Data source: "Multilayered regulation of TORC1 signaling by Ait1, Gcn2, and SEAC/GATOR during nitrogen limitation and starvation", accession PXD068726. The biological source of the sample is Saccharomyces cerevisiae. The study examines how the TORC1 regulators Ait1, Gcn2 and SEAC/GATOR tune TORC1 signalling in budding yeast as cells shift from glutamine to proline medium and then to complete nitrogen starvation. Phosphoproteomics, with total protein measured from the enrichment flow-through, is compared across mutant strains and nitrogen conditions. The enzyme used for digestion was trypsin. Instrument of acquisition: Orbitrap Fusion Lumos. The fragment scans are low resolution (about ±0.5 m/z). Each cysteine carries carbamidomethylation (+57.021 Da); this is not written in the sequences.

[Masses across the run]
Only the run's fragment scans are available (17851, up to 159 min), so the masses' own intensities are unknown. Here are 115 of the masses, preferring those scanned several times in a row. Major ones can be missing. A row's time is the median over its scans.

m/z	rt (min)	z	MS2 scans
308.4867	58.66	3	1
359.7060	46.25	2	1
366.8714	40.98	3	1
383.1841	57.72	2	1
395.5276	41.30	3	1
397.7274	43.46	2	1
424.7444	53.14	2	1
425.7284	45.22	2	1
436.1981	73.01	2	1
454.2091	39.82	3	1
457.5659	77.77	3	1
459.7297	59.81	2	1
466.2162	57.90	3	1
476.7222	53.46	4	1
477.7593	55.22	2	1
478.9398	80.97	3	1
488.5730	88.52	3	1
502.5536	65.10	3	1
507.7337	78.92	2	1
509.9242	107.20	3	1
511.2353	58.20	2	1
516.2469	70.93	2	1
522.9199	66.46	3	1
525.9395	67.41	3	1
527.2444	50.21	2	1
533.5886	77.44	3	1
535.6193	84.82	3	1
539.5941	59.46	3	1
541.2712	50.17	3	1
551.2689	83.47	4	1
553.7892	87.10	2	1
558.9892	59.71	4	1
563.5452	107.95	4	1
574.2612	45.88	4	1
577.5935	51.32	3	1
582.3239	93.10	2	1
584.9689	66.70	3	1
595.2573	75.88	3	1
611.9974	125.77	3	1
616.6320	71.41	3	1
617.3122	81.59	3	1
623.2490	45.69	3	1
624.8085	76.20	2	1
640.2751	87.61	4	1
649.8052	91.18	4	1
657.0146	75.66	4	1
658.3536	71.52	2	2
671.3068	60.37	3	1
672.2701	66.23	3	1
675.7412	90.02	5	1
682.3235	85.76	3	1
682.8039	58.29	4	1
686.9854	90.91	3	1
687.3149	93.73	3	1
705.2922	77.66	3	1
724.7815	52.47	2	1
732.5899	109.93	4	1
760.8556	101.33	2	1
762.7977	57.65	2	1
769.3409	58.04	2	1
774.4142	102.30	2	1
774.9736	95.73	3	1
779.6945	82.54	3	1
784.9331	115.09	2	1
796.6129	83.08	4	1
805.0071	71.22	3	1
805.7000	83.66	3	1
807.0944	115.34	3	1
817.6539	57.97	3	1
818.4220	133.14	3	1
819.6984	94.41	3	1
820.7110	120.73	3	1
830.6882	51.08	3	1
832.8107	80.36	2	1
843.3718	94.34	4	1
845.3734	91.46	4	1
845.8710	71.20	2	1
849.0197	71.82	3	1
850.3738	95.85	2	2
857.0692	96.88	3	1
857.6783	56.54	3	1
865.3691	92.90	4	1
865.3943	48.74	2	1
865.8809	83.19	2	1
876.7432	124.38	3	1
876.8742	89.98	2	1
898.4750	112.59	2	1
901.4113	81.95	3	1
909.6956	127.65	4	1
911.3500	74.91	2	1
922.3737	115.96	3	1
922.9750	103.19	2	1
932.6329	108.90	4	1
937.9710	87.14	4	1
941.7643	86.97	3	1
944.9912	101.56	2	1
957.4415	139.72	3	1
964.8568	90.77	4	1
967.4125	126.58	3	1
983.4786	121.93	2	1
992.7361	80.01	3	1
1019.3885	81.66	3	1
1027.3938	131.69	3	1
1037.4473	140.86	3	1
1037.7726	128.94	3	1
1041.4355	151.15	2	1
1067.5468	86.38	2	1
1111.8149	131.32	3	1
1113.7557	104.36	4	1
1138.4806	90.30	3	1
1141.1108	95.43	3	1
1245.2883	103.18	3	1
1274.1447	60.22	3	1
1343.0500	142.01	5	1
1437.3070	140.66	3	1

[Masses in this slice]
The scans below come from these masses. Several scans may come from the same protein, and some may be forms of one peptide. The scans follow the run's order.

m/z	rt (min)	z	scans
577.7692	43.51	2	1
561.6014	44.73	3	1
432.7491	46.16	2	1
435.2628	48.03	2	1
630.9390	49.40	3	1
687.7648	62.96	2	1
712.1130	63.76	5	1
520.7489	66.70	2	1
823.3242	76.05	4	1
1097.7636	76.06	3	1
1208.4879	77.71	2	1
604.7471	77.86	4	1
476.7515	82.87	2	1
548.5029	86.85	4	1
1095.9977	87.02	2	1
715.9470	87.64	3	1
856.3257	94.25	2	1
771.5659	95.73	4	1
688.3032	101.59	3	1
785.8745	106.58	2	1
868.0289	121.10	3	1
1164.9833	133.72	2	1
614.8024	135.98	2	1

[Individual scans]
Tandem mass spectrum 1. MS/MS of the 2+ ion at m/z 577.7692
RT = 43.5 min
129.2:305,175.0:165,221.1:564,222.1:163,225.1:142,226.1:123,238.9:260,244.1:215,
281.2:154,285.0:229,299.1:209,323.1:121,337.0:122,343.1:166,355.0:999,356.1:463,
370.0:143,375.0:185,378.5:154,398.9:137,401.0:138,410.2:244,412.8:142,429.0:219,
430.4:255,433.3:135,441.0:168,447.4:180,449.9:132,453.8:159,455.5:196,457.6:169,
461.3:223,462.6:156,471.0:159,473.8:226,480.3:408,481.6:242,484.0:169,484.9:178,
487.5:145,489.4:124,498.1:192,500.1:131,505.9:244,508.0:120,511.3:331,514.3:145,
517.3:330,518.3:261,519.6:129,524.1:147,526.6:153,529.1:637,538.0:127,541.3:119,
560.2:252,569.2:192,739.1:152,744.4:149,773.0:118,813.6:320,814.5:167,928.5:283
Putative peptide: KDS[Phospho]NLSSPAR
Confidence: 55%
Lower-ranked matches: KDSNLS[Phospho]SPAR - 25%; KDSNLSS[Phospho]PAR - 20%
From: SAGA complex/transcription factor TFIID complex subunit TAF5 (TAF5, P38129)
Assigned peaks (first sequence): 175.0 y1, 244.1 b2, 343.1 y3, 430.4 y4, 517.3 y5, 529.1 parent-H3PO4++, 744.4 y7, 813.6 y8-H3PO4, 814.5 y8-H3PO4 iso1, 928.5 y9-H3PO4

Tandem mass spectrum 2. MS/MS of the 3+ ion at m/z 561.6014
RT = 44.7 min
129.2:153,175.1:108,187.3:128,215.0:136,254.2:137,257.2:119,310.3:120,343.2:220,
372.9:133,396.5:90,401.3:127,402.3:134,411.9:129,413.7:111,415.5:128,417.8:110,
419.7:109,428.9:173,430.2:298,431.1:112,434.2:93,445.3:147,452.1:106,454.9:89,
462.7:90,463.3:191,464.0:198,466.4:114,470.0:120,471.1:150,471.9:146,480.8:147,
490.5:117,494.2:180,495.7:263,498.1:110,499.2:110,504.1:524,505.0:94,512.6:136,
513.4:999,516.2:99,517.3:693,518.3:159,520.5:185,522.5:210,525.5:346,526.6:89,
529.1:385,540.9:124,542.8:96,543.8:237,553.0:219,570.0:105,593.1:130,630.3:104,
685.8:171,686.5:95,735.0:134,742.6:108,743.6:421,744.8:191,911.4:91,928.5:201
Putative peptide: VDGEKKDS[Phospho]NLSSPAR
Confidence: 95%
Lower-ranked matches: none in contention
From: SAGA complex/transcription factor TFIID complex subunit TAF5 (TAF5, P38129)
Assigned peaks: 175.1 y1, 215.0 b2, 343.2 y3, 372.9 y7++, 430.2 y4, 431.1 y4 iso1, 499.2 y5-H2O, 513.4 y9++, 517.3 y5, 518.3 y5 iso1, 529.1 parent-H3PO4+++, 630.3 y6, 735.0 y13++, 743.6 y14-H3PO4++, 911.4 y8

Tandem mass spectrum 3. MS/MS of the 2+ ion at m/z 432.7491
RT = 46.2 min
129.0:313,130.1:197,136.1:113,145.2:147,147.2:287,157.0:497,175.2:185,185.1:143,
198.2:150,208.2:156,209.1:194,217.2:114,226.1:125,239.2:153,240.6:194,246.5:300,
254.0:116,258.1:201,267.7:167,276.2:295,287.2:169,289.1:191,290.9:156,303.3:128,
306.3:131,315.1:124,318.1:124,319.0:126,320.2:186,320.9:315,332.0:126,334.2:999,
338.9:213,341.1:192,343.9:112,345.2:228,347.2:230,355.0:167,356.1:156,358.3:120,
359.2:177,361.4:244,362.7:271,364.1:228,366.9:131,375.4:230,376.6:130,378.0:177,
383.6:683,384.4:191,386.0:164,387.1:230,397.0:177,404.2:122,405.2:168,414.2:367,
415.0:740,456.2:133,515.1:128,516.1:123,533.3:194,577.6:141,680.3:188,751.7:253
Putative peptide: LAFKEEK
Confidence: 85%
Lower-ranked matches: none in contention
From: Tyrosine--tRNA ligase, cytoplasmic (TYS1, P36421)
Assigned peaks: 129.0 y1-H2O, 147.2 y1, 157.0 a2, 185.1 b2, 276.2 y2, 405.2 y3, 533.3 y4, 680.3 y5

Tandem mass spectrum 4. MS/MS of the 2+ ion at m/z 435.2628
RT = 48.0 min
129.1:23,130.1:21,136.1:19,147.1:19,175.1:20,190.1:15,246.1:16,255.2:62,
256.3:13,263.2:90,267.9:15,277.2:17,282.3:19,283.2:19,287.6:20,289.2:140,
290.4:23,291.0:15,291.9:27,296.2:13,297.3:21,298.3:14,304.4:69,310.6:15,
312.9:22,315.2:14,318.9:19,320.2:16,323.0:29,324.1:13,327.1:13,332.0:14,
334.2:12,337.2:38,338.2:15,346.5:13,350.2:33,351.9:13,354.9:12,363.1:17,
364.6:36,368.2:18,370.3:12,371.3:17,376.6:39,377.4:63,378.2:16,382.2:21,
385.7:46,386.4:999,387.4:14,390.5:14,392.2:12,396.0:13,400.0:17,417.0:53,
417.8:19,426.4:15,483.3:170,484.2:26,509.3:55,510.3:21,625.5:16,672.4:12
Putative peptide: no reliable match

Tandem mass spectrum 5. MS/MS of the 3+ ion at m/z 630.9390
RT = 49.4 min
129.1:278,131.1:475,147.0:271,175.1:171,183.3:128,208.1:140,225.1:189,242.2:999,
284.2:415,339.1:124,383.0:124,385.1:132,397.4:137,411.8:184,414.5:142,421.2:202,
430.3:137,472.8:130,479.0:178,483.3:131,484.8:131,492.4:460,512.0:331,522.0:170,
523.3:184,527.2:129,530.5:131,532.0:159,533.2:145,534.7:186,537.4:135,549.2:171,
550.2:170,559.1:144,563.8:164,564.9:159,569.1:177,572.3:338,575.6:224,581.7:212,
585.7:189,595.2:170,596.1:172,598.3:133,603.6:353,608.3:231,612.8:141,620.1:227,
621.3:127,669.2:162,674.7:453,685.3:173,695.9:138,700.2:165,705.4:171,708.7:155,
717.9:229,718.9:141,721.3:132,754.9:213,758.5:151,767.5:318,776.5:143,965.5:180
Putative peptide: IQVSDTS[Phospho]DDETQAHHK
Confidence: 60%
Lower-ranked matches: IQVSDT[Phospho]SDDETQAHHK - 20%; IQVS[Phospho]DTSDDETQAHHK - 15%
From: Pre-rRNA-processing protein RIX1 (RIX1, P38883)
Assigned peaks (first sequence): 129.1 y1-H2O, 147.0 y1, 242.2 b2, 284.2 y2, 421.2 y3, 483.3 y8++, 492.4 y4, 585.7 b10++, 598.3 parent-H3PO4+++, 674.7 y11++, 700.2 b12++, 721.3 y6, 965.5 y8

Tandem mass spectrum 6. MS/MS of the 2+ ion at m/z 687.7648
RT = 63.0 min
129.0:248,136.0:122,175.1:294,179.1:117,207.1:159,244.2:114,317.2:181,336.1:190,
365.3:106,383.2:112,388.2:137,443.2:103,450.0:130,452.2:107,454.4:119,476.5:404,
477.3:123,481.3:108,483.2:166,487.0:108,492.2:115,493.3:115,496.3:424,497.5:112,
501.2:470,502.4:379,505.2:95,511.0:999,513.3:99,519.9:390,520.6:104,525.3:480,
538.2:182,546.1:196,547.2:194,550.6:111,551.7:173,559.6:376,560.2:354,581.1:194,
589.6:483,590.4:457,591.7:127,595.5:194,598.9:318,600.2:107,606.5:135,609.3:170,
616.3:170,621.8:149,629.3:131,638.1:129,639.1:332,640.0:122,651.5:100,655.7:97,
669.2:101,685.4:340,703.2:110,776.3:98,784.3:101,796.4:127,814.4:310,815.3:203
Putative peptide: S[Phospho]ASHES[Phospho]DLAAAR
Confidence: 70%
Lower-ranked matches: SAS[Phospho]HES[Phospho]DLAAAR - 20%
From: VPS10 homolog 1 (VTH1, P40438) (or a close relative)
Assigned peaks (first sequence): 175.1 y1, 317.2 y3, 365.3 b4-H3PO4, 388.2 y4, 476.5 y9-H3PO4++, 501.2 y5, 519.9 y10-H3PO4++, 525.3 y9++, 616.3 y6, 639.1 parent-H3PO4++, 685.4 y7-H3PO4, 776.3 b7-H3PO4, 814.4 y8-H3PO4, 815.3 y8-H3PO4 iso1

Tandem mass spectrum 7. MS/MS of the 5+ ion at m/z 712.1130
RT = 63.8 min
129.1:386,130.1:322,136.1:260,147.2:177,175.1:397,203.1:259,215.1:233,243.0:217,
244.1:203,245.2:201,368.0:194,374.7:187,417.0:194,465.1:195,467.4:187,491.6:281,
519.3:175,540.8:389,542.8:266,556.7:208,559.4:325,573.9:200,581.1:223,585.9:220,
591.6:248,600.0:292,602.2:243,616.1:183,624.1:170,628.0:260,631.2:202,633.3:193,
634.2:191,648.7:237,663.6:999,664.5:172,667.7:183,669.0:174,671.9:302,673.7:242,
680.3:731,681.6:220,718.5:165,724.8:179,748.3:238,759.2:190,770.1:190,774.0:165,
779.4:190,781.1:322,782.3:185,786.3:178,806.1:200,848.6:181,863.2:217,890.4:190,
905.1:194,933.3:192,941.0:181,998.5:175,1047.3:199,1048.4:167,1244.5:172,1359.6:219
Putative peptide: DSVDGVVRDEDNDEDVHNNGDAAANANNDRESK
Confidence: 90%
Lower-ranked matches: none in contention
From: Anaphase-promoting complex subunit CDC16 (CDC16, P09798)
Assigned peaks: 129.1 y1-H2O, 147.2 y1, 175.1 a2, 203.1 b2, 374.7 y6++, 417.0 b4, 467.4 y8++, 519.3 y4, 748.3 y6, 933.3 y8, 1047.3 y9, 1048.4 y9 iso1

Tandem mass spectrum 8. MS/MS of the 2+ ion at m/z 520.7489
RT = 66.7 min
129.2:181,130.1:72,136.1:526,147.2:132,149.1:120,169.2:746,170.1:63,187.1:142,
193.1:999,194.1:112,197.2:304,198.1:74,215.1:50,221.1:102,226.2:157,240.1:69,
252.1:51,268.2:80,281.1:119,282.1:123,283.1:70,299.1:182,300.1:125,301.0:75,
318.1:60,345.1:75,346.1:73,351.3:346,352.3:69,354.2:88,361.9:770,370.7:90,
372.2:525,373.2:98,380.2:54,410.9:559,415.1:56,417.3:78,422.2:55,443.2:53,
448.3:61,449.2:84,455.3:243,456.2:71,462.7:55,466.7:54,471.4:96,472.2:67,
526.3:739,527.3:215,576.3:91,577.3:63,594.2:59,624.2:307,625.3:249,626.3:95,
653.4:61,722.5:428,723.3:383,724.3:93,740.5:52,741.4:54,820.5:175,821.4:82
Putative peptide: GYPVAT[Phospho]PQK
Confidence: 99%
Lower-ranked matches: none in contention
From: Tyrosine--tRNA ligase, cytoplasmic (TYS1, P36421)
Assigned peaks: 136.1 imm(Y), 147.2 y1, 193.1 a2, 221.1 b2, 318.1 b3, 354.2 y3-H2O, 361.9 y7-H3PO4++, 372.2 y3, 373.2 y3 iso1, 410.9 y7++, 417.3 b4, 443.2 y8-H3PO4++, 455.3 y4-H3PO4, 456.2 y4-H3PO4 iso1, 526.3 y5-H3PO4, 527.3 y5-H3PO4 iso1, 624.2 y5, 722.5 y7-H3PO4, 723.3 y6, 724.3 y6 iso1, 820.5 y7, 821.4 y7 iso1

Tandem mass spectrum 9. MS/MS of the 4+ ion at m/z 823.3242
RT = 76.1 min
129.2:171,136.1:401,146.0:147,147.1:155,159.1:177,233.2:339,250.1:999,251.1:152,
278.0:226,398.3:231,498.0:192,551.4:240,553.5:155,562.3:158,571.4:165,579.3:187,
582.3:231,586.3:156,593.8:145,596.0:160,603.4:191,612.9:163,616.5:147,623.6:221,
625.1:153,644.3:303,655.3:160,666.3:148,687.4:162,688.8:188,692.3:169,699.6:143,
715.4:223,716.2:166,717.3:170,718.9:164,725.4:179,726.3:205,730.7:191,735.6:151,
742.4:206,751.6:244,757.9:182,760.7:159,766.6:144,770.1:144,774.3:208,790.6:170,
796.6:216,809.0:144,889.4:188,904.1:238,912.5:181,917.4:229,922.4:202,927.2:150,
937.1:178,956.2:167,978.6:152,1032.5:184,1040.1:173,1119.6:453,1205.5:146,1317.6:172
Putative peptide: NYLNDMHDSNLQNNS[Phospho]DSESDSDSETNHK
Confidence: 40%
Lower-ranked matches: NYLNDMHDS[Phospho]NLQNNSDSESDSDSETNHK - 25%; NYLNDMHDSNLQNNSDS[Phospho]ESDSDSETNHK - 20%; NYLNDMHDSNLQNNSDSES[Phospho]DSDSETNHK - 10%
From: Suppressor of kinetochore protein 1 (SKP1, P52286)
Assigned peaks (first sequence): 129.2 y1-H2O, 136.1 imm(Y), 147.1 y1, 250.1 a2, 278.0 b2, 398.3 y3, 715.4 y6, 917.4 y8, 978.6 b16++ or y17-H2O++, 1032.5 y9, 1119.6 y10, 1317.6 b11

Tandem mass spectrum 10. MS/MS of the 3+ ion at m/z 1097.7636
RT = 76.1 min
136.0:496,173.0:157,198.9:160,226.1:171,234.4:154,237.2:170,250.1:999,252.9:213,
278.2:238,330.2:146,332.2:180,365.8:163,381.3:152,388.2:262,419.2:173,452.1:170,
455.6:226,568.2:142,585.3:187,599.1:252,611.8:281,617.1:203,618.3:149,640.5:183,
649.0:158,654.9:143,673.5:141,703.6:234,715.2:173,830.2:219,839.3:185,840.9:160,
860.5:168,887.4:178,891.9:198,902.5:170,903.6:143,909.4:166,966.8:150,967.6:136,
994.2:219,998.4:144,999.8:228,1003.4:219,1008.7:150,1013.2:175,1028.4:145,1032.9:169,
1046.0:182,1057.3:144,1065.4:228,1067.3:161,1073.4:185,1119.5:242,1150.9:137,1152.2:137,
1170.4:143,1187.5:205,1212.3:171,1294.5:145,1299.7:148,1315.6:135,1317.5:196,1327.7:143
Putative peptide: NYLNDMHDSNLQNNS[Phospho]DSESDSDSETNHK with an M+1 precursor
Confidence: 15%
Lower-ranked matches: NYLNDMHDSNLQNNSDS[Phospho]ESDSDSETNHK with an M+1 precursor - 15%; NYLNDMHDS[Phospho]NLQNNSDSESDSDSETNHK with an M+1 precursor - 5%
From: Suppressor of kinetochore protein 1 (SKP1, P52286), if the peptide is right
Assigned peaks (first sequence): 136.0 imm(Y), 250.1 a2 or y4++, 278.2 b2, 715.2 y6, 830.2 y7, 1003.4 b8, 1073.4 b9-NH3, 1119.5 y10, 1187.5 b20++, 1317.5 b11

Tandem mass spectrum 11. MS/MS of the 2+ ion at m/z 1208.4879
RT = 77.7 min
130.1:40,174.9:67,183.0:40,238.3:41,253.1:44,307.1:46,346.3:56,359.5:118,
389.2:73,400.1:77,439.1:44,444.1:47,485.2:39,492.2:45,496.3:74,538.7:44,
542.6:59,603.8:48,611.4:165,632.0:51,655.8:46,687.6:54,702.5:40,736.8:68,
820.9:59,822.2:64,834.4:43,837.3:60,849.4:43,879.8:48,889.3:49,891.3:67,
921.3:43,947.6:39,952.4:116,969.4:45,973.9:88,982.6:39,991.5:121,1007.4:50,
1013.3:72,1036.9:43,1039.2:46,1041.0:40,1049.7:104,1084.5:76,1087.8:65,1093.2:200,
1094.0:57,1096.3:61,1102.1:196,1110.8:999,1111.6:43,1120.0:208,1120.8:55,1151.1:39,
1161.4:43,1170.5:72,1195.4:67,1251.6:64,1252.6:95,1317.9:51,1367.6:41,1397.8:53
Putative peptide: NRELAAVS[Phospho]S[Phospho]DEDNEDHDIAR
Confidence: 99%
Lower-ranked matches: none in contention
From: U3 small nucleolar RNA-associated protein 14 (UTP14, Q04500)
Assigned peaks: 174.9 y1, 253.1 b2-H2O, 359.5 y3, 400.1 b3, 485.2 a4, 496.3 b4-NH3, 611.4 y5, 921.3 b8, 952.4 y8-NH3 or y16++, 969.4 y8, 1036.9 b18-H3PO4++, 1084.5 y9, 1195.4 y10-H2O

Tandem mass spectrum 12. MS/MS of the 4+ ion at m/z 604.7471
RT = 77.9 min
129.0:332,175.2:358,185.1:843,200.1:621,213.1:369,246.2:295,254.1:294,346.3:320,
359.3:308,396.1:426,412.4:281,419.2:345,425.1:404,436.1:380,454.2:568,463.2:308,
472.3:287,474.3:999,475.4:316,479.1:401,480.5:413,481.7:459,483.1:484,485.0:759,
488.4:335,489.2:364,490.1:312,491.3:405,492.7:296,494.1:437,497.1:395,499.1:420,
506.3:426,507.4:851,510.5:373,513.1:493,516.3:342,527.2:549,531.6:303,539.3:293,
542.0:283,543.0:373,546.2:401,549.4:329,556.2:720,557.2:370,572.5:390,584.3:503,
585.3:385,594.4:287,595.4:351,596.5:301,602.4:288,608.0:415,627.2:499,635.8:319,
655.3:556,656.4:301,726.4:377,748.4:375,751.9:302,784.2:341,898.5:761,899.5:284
Putative peptide: NRELAAVS[Phospho]S[Phospho]DEDNEDHDIAR
Confidence: 99%
Lower-ranked matches: none in contention
From: U3 small nucleolar RNA-associated protein 14 (UTP14, Q04500)
Assigned peaks: 175.2 y1, 246.2 y2, 254.1 b2-NH3, 359.3 y3, 412.4 b8-H3PO4++, 474.3 y4, 475.4 y4 iso1, 513.1 b4, 584.3 b5, 602.4 b10++, 655.3 b6, 656.4 b6 iso1, 726.4 y6, 748.4 y12++

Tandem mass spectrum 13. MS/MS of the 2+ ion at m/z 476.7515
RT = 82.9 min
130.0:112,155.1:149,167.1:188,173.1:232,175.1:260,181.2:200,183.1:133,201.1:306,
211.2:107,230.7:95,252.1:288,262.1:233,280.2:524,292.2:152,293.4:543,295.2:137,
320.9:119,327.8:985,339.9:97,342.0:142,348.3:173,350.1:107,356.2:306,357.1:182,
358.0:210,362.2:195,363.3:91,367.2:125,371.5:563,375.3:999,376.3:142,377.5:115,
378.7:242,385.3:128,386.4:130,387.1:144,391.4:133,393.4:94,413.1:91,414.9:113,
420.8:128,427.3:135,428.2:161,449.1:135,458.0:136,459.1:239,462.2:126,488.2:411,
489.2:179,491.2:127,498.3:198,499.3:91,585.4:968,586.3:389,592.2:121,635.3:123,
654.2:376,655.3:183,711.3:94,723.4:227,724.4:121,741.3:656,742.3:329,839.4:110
Putative peptide: ISS[Phospho]PLLSR
Confidence: 98%
Lower-ranked matches: none in contention
From: Transcriptional activator/repressor GIS1 (GIS1, Q03833)
Assigned peaks: 173.1 a2, 175.1 y1, 183.1 b2-H2O, 201.1 b2, 262.1 y2, 293.4 y5++, 327.8 y6-H3PO4++, 350.1 b3-H2O, 367.2 b4-H3PO4, 371.5 y7-H3PO4++, 375.3 y3, 376.3 y3 iso1, 488.2 y4, 489.2 y4 iso1, 585.4 y5, 586.3 y5 iso1, 654.2 y6-H3PO4, 655.3 y6-H3PO4 iso1, 741.3 y7-H3PO4, 742.3 y7-H3PO4 iso1, 839.4 y7

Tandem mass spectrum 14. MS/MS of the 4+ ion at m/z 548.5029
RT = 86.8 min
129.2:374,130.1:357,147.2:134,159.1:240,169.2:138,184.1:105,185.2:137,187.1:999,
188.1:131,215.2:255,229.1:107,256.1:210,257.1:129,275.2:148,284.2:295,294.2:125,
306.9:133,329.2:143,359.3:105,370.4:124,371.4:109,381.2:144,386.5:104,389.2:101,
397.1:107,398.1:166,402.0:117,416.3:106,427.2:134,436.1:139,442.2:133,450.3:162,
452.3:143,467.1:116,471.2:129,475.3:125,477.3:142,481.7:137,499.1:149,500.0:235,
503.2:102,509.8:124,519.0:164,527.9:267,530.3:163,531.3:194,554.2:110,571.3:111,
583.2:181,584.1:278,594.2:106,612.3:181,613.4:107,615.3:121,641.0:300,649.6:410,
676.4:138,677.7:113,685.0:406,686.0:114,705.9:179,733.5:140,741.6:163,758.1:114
Putative peptide: DVNPWLANES[Phospho]DEEHTVKK
Confidence: 95%
Lower-ranked matches: none in contention
From: U3 small nucleolar RNA-associated protein 14 (UTP14, Q04500)
Assigned peaks: 129.2 y1-H2O, 147.2 y1, 159.1 imm(W), 187.1 a2, 215.2 b2, 275.2 y2, 329.2 b3, 475.3 y4, 641.0 y10++, 649.6 y11-H3PO4++ or b17-H3PO4+++, 685.0 y12-H3PO4++

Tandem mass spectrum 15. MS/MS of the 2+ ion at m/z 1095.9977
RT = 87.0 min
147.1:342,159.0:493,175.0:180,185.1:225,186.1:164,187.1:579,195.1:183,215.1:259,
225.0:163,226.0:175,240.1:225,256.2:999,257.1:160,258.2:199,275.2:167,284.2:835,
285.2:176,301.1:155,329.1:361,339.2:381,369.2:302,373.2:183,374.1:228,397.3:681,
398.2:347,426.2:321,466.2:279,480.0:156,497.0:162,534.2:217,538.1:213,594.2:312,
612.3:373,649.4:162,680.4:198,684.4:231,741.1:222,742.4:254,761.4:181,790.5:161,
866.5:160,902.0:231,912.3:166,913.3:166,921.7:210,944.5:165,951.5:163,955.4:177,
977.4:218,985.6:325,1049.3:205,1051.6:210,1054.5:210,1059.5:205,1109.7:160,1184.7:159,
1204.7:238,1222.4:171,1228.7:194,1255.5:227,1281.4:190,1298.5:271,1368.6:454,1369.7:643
The same neutral mass as scan 14, in a different charge state and at about the same time. Recurring here: scan 14's b2, b3, y1 and y2.
Putative peptide: DVNPWLANES[Phospho]DEEHTVKK
Confidence: 80%
Lower-ranked matches: DVNPWLANESDEEHT[Phospho]VKK - 15%
From: U3 small nucleolar RNA-associated protein 14 (UTP14, Q04500)
Assigned peaks (first sequence): 147.1 y1, 159.0 imm(W), 187.1 a2, 215.1 b2, 258.2 y2-NH3, 275.2 y2, 301.1 a3, 329.1 b3, 374.1 y3, 426.2 b4, 594.2 b5-H2O, 612.3 b5 or y5, 649.4 y11-H3PO4++, 790.5 y13++, 985.6 y8, 1054.5 y9-H3PO4, 1281.4 y10, 1368.6 y12-H3PO4

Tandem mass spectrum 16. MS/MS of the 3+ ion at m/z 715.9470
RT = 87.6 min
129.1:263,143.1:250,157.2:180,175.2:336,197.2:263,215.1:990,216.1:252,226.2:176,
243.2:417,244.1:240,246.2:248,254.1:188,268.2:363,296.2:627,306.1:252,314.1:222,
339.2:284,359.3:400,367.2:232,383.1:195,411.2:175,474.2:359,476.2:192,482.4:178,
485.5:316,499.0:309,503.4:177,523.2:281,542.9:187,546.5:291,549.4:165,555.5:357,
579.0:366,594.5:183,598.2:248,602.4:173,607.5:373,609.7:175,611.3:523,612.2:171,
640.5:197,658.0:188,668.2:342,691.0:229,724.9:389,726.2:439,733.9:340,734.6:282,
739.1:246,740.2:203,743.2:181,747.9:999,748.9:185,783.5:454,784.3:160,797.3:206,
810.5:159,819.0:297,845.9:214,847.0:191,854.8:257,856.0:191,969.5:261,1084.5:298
Against scan 12, the neutral mass is about 270.14 Da lighter. The peaks in common include scan 12's y1, y2, y3, y4 and y6. Shifted by that mass: scan 12's b4 to 243.2 (b2 here), b5 to 314.1 (b3 here).
Putative peptide: ELAAVS[Phospho]S[Phospho]DEDNEDHDIAR
Confidence: 99%
Lower-ranked matches: none in contention
From: U3 small nucleolar RNA-associated protein 14 (UTP14, Q04500)
Assigned peaks: 157.2 y1-H2O, 175.2 y1, 215.1 a2, 243.2 b2, 246.2 y2, 296.2 b3-H2O, 306.1 y5++, 314.1 b3, 359.3 y3, 367.2 b4-H2O, 474.2 y4, 485.5 y8++, 542.9 y9++, 607.5 y10++, 611.3 y5, 612.2 y5 iso1, 726.2 y6, 969.5 y8, 1084.5 y9

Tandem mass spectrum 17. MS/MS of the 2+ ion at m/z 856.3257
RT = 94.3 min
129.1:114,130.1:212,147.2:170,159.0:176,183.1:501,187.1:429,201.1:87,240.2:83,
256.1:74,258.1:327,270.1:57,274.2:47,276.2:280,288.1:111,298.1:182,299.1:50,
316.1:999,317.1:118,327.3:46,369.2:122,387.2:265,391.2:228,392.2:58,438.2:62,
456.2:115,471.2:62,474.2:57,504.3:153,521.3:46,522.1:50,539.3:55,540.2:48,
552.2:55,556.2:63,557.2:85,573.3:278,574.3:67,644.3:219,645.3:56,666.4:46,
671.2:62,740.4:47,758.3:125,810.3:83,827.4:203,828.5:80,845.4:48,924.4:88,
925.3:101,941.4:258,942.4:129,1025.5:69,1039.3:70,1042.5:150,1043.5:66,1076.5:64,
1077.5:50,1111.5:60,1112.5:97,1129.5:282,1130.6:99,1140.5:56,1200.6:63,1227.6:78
Putative peptide: EGEASDRS[Phospho]S[Phospho]EM[Oxidation]LPK
Confidence: 40%
Lower-ranked matches: EGEAS[Phospho]DRSS[Phospho]EM[Oxidation]LPK - 35%; EGEAS[Phospho]DRS[Phospho]SEM[Oxidation]LPK - 25%
From: Protein SBE22 (SBE22, P38814)
Assigned peaks (first sequence): 129.1 y1-H2O, 130.1 y1-NH3, 147.2 y1, 159.0 a2, 187.1 b2, 288.1 a3, 298.1 b3-H2O, 316.1 b3, 369.2 b4-H2O, 387.2 b4, 456.2 b5-H2O, 474.2 b5, 504.3 y4, 1025.5 y8-H3PO4, 1140.5 y9-H3PO4, 1227.6 y10-H3PO4

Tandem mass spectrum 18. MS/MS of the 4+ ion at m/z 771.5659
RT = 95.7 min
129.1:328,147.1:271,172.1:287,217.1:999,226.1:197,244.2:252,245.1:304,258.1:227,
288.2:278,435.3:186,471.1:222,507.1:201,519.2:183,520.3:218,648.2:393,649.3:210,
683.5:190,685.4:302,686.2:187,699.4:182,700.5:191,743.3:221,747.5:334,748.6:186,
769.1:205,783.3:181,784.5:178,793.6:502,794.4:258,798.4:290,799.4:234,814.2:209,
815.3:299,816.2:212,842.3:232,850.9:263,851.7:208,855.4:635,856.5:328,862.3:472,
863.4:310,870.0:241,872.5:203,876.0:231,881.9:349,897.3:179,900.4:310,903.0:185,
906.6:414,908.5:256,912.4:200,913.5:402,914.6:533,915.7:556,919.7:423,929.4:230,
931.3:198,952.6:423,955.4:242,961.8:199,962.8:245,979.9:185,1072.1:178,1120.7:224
Putative peptide: MLDRNS[Phospho]DDEEDGRVQT[Phospho]LSDVENEEK
Confidence: 55%
Lower-ranked matches: MLDRNS[Phospho]DDEEDGRVQTLS[Phospho]DVENEEK - 40%
From: U3 small nucleolar RNA-associated protein 14 (UTP14, Q04500)
Assigned peaks (first sequence): 129.1 y1-H2O, 147.1 y1, 217.1 a2, 245.1 b2, 258.1 y2-H2O, 519.2 y4, 648.2 y5, 649.3 y5 iso1, 747.5 parent-H3PO4++++, 793.6 y14-H3PO4++, 798.4 b13-H2O++, 814.2 b7-H3PO4 or y13++, 842.3 y14++, 862.3 y7, 863.4 y7 iso1, 900.4 y15++, 915.7 y16-H3PO4++, 929.4 b8-H3PO4, 955.4 y16-H2O++, 962.8 b16-H3PO4++, 979.9 y17-H3PO4++ or b24+++

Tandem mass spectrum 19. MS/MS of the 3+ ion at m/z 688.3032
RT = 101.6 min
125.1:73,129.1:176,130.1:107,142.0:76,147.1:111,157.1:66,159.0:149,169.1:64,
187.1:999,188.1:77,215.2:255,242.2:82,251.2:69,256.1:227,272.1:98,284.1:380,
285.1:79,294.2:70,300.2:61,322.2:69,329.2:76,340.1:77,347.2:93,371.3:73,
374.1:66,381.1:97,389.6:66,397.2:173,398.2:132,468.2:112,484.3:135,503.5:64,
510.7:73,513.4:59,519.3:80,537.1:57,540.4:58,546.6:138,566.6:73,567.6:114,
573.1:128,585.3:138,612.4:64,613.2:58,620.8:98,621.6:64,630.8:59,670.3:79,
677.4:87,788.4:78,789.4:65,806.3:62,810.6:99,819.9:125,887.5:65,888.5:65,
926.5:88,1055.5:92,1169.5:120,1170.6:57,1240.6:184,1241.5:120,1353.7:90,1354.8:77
Relative to scan 14, this peptide measures about 128.09 Da lighter. Recurring here: scan 14's b2, b3 and y1. Moved by the same mass: scan 14's y4 to 347.2 (y3 here).
Putative peptide: DVNPWLANES[Phospho]DEEHTVK
Confidence: 99%
Lower-ranked matches: none in contention
From: U3 small nucleolar RNA-associated protein 14 (UTP14, Q04500)
Assigned peaks: 129.1 y1-H2O, 147.1 y1, 159.0 imm(W), 187.1 a2, 215.2 b2, 329.2 b3, 347.2 y3, 484.3 y4, 546.6 y13+++ or y14-H3PO4+++, 585.3 y10-H3PO4++, 620.8 y11-H3PO4++, 926.5 y8-H3PO4, 1055.5 y9-H3PO4, 1169.5 y10-H3PO4, 1170.6 y10-H3PO4 iso1, 1240.6 y11-H3PO4, 1241.5 y11-H3PO4 iso1, 1353.7 y12-H3PO4, 1354.8 y12-H3PO4 iso1

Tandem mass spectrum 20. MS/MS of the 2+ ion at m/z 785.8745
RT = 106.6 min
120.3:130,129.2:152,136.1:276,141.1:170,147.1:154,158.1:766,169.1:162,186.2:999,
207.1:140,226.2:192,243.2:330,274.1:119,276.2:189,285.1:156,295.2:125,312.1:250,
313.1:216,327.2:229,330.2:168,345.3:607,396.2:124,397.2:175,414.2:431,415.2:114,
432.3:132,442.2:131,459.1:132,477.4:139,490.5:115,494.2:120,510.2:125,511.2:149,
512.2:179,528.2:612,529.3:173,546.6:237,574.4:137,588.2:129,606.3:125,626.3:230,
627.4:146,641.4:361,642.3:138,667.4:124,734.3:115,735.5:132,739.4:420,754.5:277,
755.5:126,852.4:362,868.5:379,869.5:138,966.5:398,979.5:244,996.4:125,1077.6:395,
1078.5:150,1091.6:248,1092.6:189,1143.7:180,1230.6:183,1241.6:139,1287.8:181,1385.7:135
Putative peptide: NAGSFQNLLNS[Phospho]PTK
Confidence: 98%
Lower-ranked matches: none in contention
From: Mitochondrial MYO2 receptor-related protein 1 (MMR1, Q06324)
Assigned peaks: 129.2 y1-H2O, 147.1 y1, 158.1 a2, 169.1 b2-NH3, 186.2 b2, 226.2 b3-NH3, 243.2 b3, 312.1 b4-H2O, 327.2 y3-H2O, 330.2 b4, 345.3 y3, 414.2 y4-H3PO4, 415.2 y4-H3PO4 iso1, 459.1 b5-H2O, 477.4 b5, 512.2 y4, 528.2 y5-H3PO4, 529.3 y5-H3PO4 iso1, 588.2 b6-NH3, 626.3 y5, 641.4 y6-H3PO4, 642.3 y6-H3PO4 iso1, 739.4 y6, 754.5 y7-H3PO4, 755.5 y7-H3PO4 iso1, 852.4 y7, 868.5 y8-H3PO4, 869.5 y8-H3PO4 iso1, 966.5 y8, 1077.6 y9-NH3, 1078.5 y9-NH3 iso1, 1143.7 y10-H3PO4, 1230.6 y11-H3PO4, 1241.6 y10, 1287.8 y12-H3PO4, 1385.7 y12

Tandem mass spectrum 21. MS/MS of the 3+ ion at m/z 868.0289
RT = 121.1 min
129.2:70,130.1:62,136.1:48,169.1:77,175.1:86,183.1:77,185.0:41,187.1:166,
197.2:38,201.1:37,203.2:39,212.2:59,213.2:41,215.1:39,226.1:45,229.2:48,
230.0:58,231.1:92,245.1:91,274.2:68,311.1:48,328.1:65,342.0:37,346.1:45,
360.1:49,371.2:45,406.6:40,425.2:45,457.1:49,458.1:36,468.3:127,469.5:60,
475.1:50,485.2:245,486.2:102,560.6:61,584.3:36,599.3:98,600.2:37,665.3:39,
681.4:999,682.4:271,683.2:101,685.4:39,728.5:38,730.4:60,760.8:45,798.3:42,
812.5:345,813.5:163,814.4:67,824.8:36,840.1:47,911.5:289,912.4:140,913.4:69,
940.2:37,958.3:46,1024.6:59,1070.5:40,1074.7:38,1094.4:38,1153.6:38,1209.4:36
Putative peptide: DNNNGDDDDEDDDEIVMPVPNVR
Confidence: 99%
Lower-ranked matches: none in contention
From: Suppressor of kinetochore protein 1 (SKP1, P52286)
Assigned peaks: 175.1 y1, 212.2 b2-H2O, 230.0 b2, 274.2 y2, 371.2 y3-NH3, 468.3 y4-NH3, 485.2 y4, 486.2 y4 iso1, 584.3 y5, 681.4 y6, 682.4 y6 iso1, 812.5 y7, 813.5 y7 iso1, 911.5 y8, 912.4 y8 iso1, 958.3 b9-NH3, 1024.6 y9, 1153.6 y10

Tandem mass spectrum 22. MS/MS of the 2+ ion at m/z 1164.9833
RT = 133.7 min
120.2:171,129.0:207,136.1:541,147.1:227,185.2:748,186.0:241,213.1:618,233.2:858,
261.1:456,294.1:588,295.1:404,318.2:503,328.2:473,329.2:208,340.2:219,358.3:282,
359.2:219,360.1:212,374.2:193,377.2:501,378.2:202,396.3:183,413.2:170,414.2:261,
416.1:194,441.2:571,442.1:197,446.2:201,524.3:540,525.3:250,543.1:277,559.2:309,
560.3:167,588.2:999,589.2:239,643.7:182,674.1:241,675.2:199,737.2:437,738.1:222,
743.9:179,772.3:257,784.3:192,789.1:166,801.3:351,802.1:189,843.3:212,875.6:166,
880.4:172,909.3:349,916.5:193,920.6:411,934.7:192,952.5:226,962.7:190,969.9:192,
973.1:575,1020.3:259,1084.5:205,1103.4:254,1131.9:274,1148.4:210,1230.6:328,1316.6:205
Putative peptide: IVDPYGGS[Phospho]DDEQGDNVFM[Oxidation]FK
Confidence: 80%
Lower-ranked matches: IVDPY[Phospho]GGSDDEQGDNVFM[Oxidation]FK - 20%
From: U3 small nucleolar RNA-associated protein 14 (UTP14, Q04500)
Assigned peaks (first sequence): 120.2 imm(F), 129.0 y1-H2O, 136.1 imm(Y), 147.1 y1, 185.2 a2, 213.1 b2, 294.1 y2, 328.2 b3, 441.2 y3, 442.1 y3 iso1, 588.2 y4 or b5, 784.3 y6-NH3, 801.3 y6, 802.1 y6 iso1, 916.5 y7, 973.1 y8, 1084.5 y9-NH3, 1230.6 y10

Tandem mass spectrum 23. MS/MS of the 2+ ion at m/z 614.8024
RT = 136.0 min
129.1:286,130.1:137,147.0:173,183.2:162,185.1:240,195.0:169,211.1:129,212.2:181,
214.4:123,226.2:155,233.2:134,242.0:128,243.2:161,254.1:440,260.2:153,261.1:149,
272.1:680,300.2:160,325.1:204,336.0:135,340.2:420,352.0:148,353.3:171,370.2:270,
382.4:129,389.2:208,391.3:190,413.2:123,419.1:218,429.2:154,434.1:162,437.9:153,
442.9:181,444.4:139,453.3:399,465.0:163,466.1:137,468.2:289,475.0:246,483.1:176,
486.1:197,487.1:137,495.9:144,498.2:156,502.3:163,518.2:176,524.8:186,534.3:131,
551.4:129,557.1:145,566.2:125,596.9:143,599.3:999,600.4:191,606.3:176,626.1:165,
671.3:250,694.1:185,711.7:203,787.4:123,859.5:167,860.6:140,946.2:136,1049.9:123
Putative peptide: S[Phospho]SDFLPIELK
Confidence: 55%
Lower-ranked matches: SS[Phospho]DFLPIELK - 45%
From: Protein SBE22 (SBE22, P38814)
Assigned peaks (first sequence): 129.1 y1-H2O, 147.0 y1, 243.2 y2-NH3, 260.2 y2, 272.1 b3-H3PO4, 300.2 y5++, 352.0 b3-H2O, 370.2 b3, 389.2 y3, 419.1 b4-H3PO4, 502.3 y4, 599.3 y5, 600.4 y5 iso1, 859.5 y7

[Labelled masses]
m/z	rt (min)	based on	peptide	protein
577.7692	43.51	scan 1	KDS[Phospho]NLSSPAR (site uncertain)	TAF5
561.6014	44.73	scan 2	VDGEKKDS[Phospho]NLSSPAR	TAF5
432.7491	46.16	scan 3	LAFKEEK	TYS1
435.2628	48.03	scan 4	unknown	-
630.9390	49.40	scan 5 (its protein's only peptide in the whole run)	IQVSDTS[Phospho]DDETQAHHK (site uncertain)	RIX1 (rests on one peptide)
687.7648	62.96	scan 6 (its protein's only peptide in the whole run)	S[Phospho]ASHES[Phospho]DLAAAR (site uncertain)	VTH1 (or a close relative) (rests on one peptide)
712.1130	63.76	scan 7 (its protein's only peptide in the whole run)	DSVDGVVRDEDNDEDVHNNGDAAANANNDRESK	CDC16 (rests on one peptide)
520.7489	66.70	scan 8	GYPVAT[Phospho]PQK	TYS1
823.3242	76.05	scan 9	NYLNDMHDSNLQNNS[Phospho]DSESDSDSETNHK (site uncertain)	SKP1
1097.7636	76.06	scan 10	NYLNDMHDSNLQNNS[Phospho]DSESDSDSETNHK with an M+1 precursor (only a guess)	SKP1, if the peptide is right
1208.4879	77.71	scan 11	NRELAAVS[Phospho]S[Phospho]DEDNEDHDIAR	UTP14
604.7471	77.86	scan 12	NRELAAVS[Phospho]S[Phospho]DEDNEDHDIAR	UTP14
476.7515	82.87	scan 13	ISS[Phospho]PLLSR	GIS1
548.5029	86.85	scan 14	DVNPWLANES[Phospho]DEEHTVKK	UTP14
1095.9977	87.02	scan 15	DVNPWLANES[Phospho]DEEHTVKK (site uncertain)	UTP14
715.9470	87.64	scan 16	ELAAVS[Phospho]S[Phospho]DEDNEDHDIAR	UTP14
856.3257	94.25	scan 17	EGEASDRS[Phospho]S[Phospho]EM[Oxidation]LPK (site uncertain)	SBE22
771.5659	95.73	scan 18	MLDRNS[Phospho]DDEEDGRVQT[Phospho]LSDVENEEK (site uncertain)	UTP14
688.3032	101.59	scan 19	DVNPWLANES[Phospho]DEEHTVK	UTP14
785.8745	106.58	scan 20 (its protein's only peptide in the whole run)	NAGSFQNLLNS[Phospho]PTK	MMR1 (rests on one peptide)
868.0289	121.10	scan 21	DNNNGDDDDEDDDEIVMPVPNVR	SKP1
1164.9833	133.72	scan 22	IVDPYGGS[Phospho]DDEQGDNVFM[Oxidation]FK (site uncertain)	UTP14
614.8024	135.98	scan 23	S[Phospho]SDFLPIELK (site uncertain)	SBE22

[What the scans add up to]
- Scans 1 and 2: 2 peptides of SAGA complex/transcription factor TFIID complex subunit TAF5 (TAF5, P38129). These scans cover residues 404-418 of its 798 residues.
- Scans 3 and 8: 2 peptides of Tyrosine--tRNA ligase, cytoplasmic (TYS1, P36421). These scans cover residues 310-316 and 354-362 of its 394 residues.
- Scans 9 and 21: 2 peptides of Suppressor of kinetochore protein 1 (SKP1, P52286). These scans cover residues 31-58 and 61-83 of its 194 residues. Scan 10 may belong here too.
- Scans 11, 12, 14, 15, 16, 18, 19 and 22: 6 peptides of U3 small nucleolar RNA-associated protein 14 (UTP14, Q04500). These scans cover residues 416-435, 483-507, 659-676 and 731-750 of its 899 residues.
- Scans 17 and 23: 2 peptides of Protein SBE22 (SBE22, P38814). These scans cover residues 18-31 and 459-468 of its 852 residues.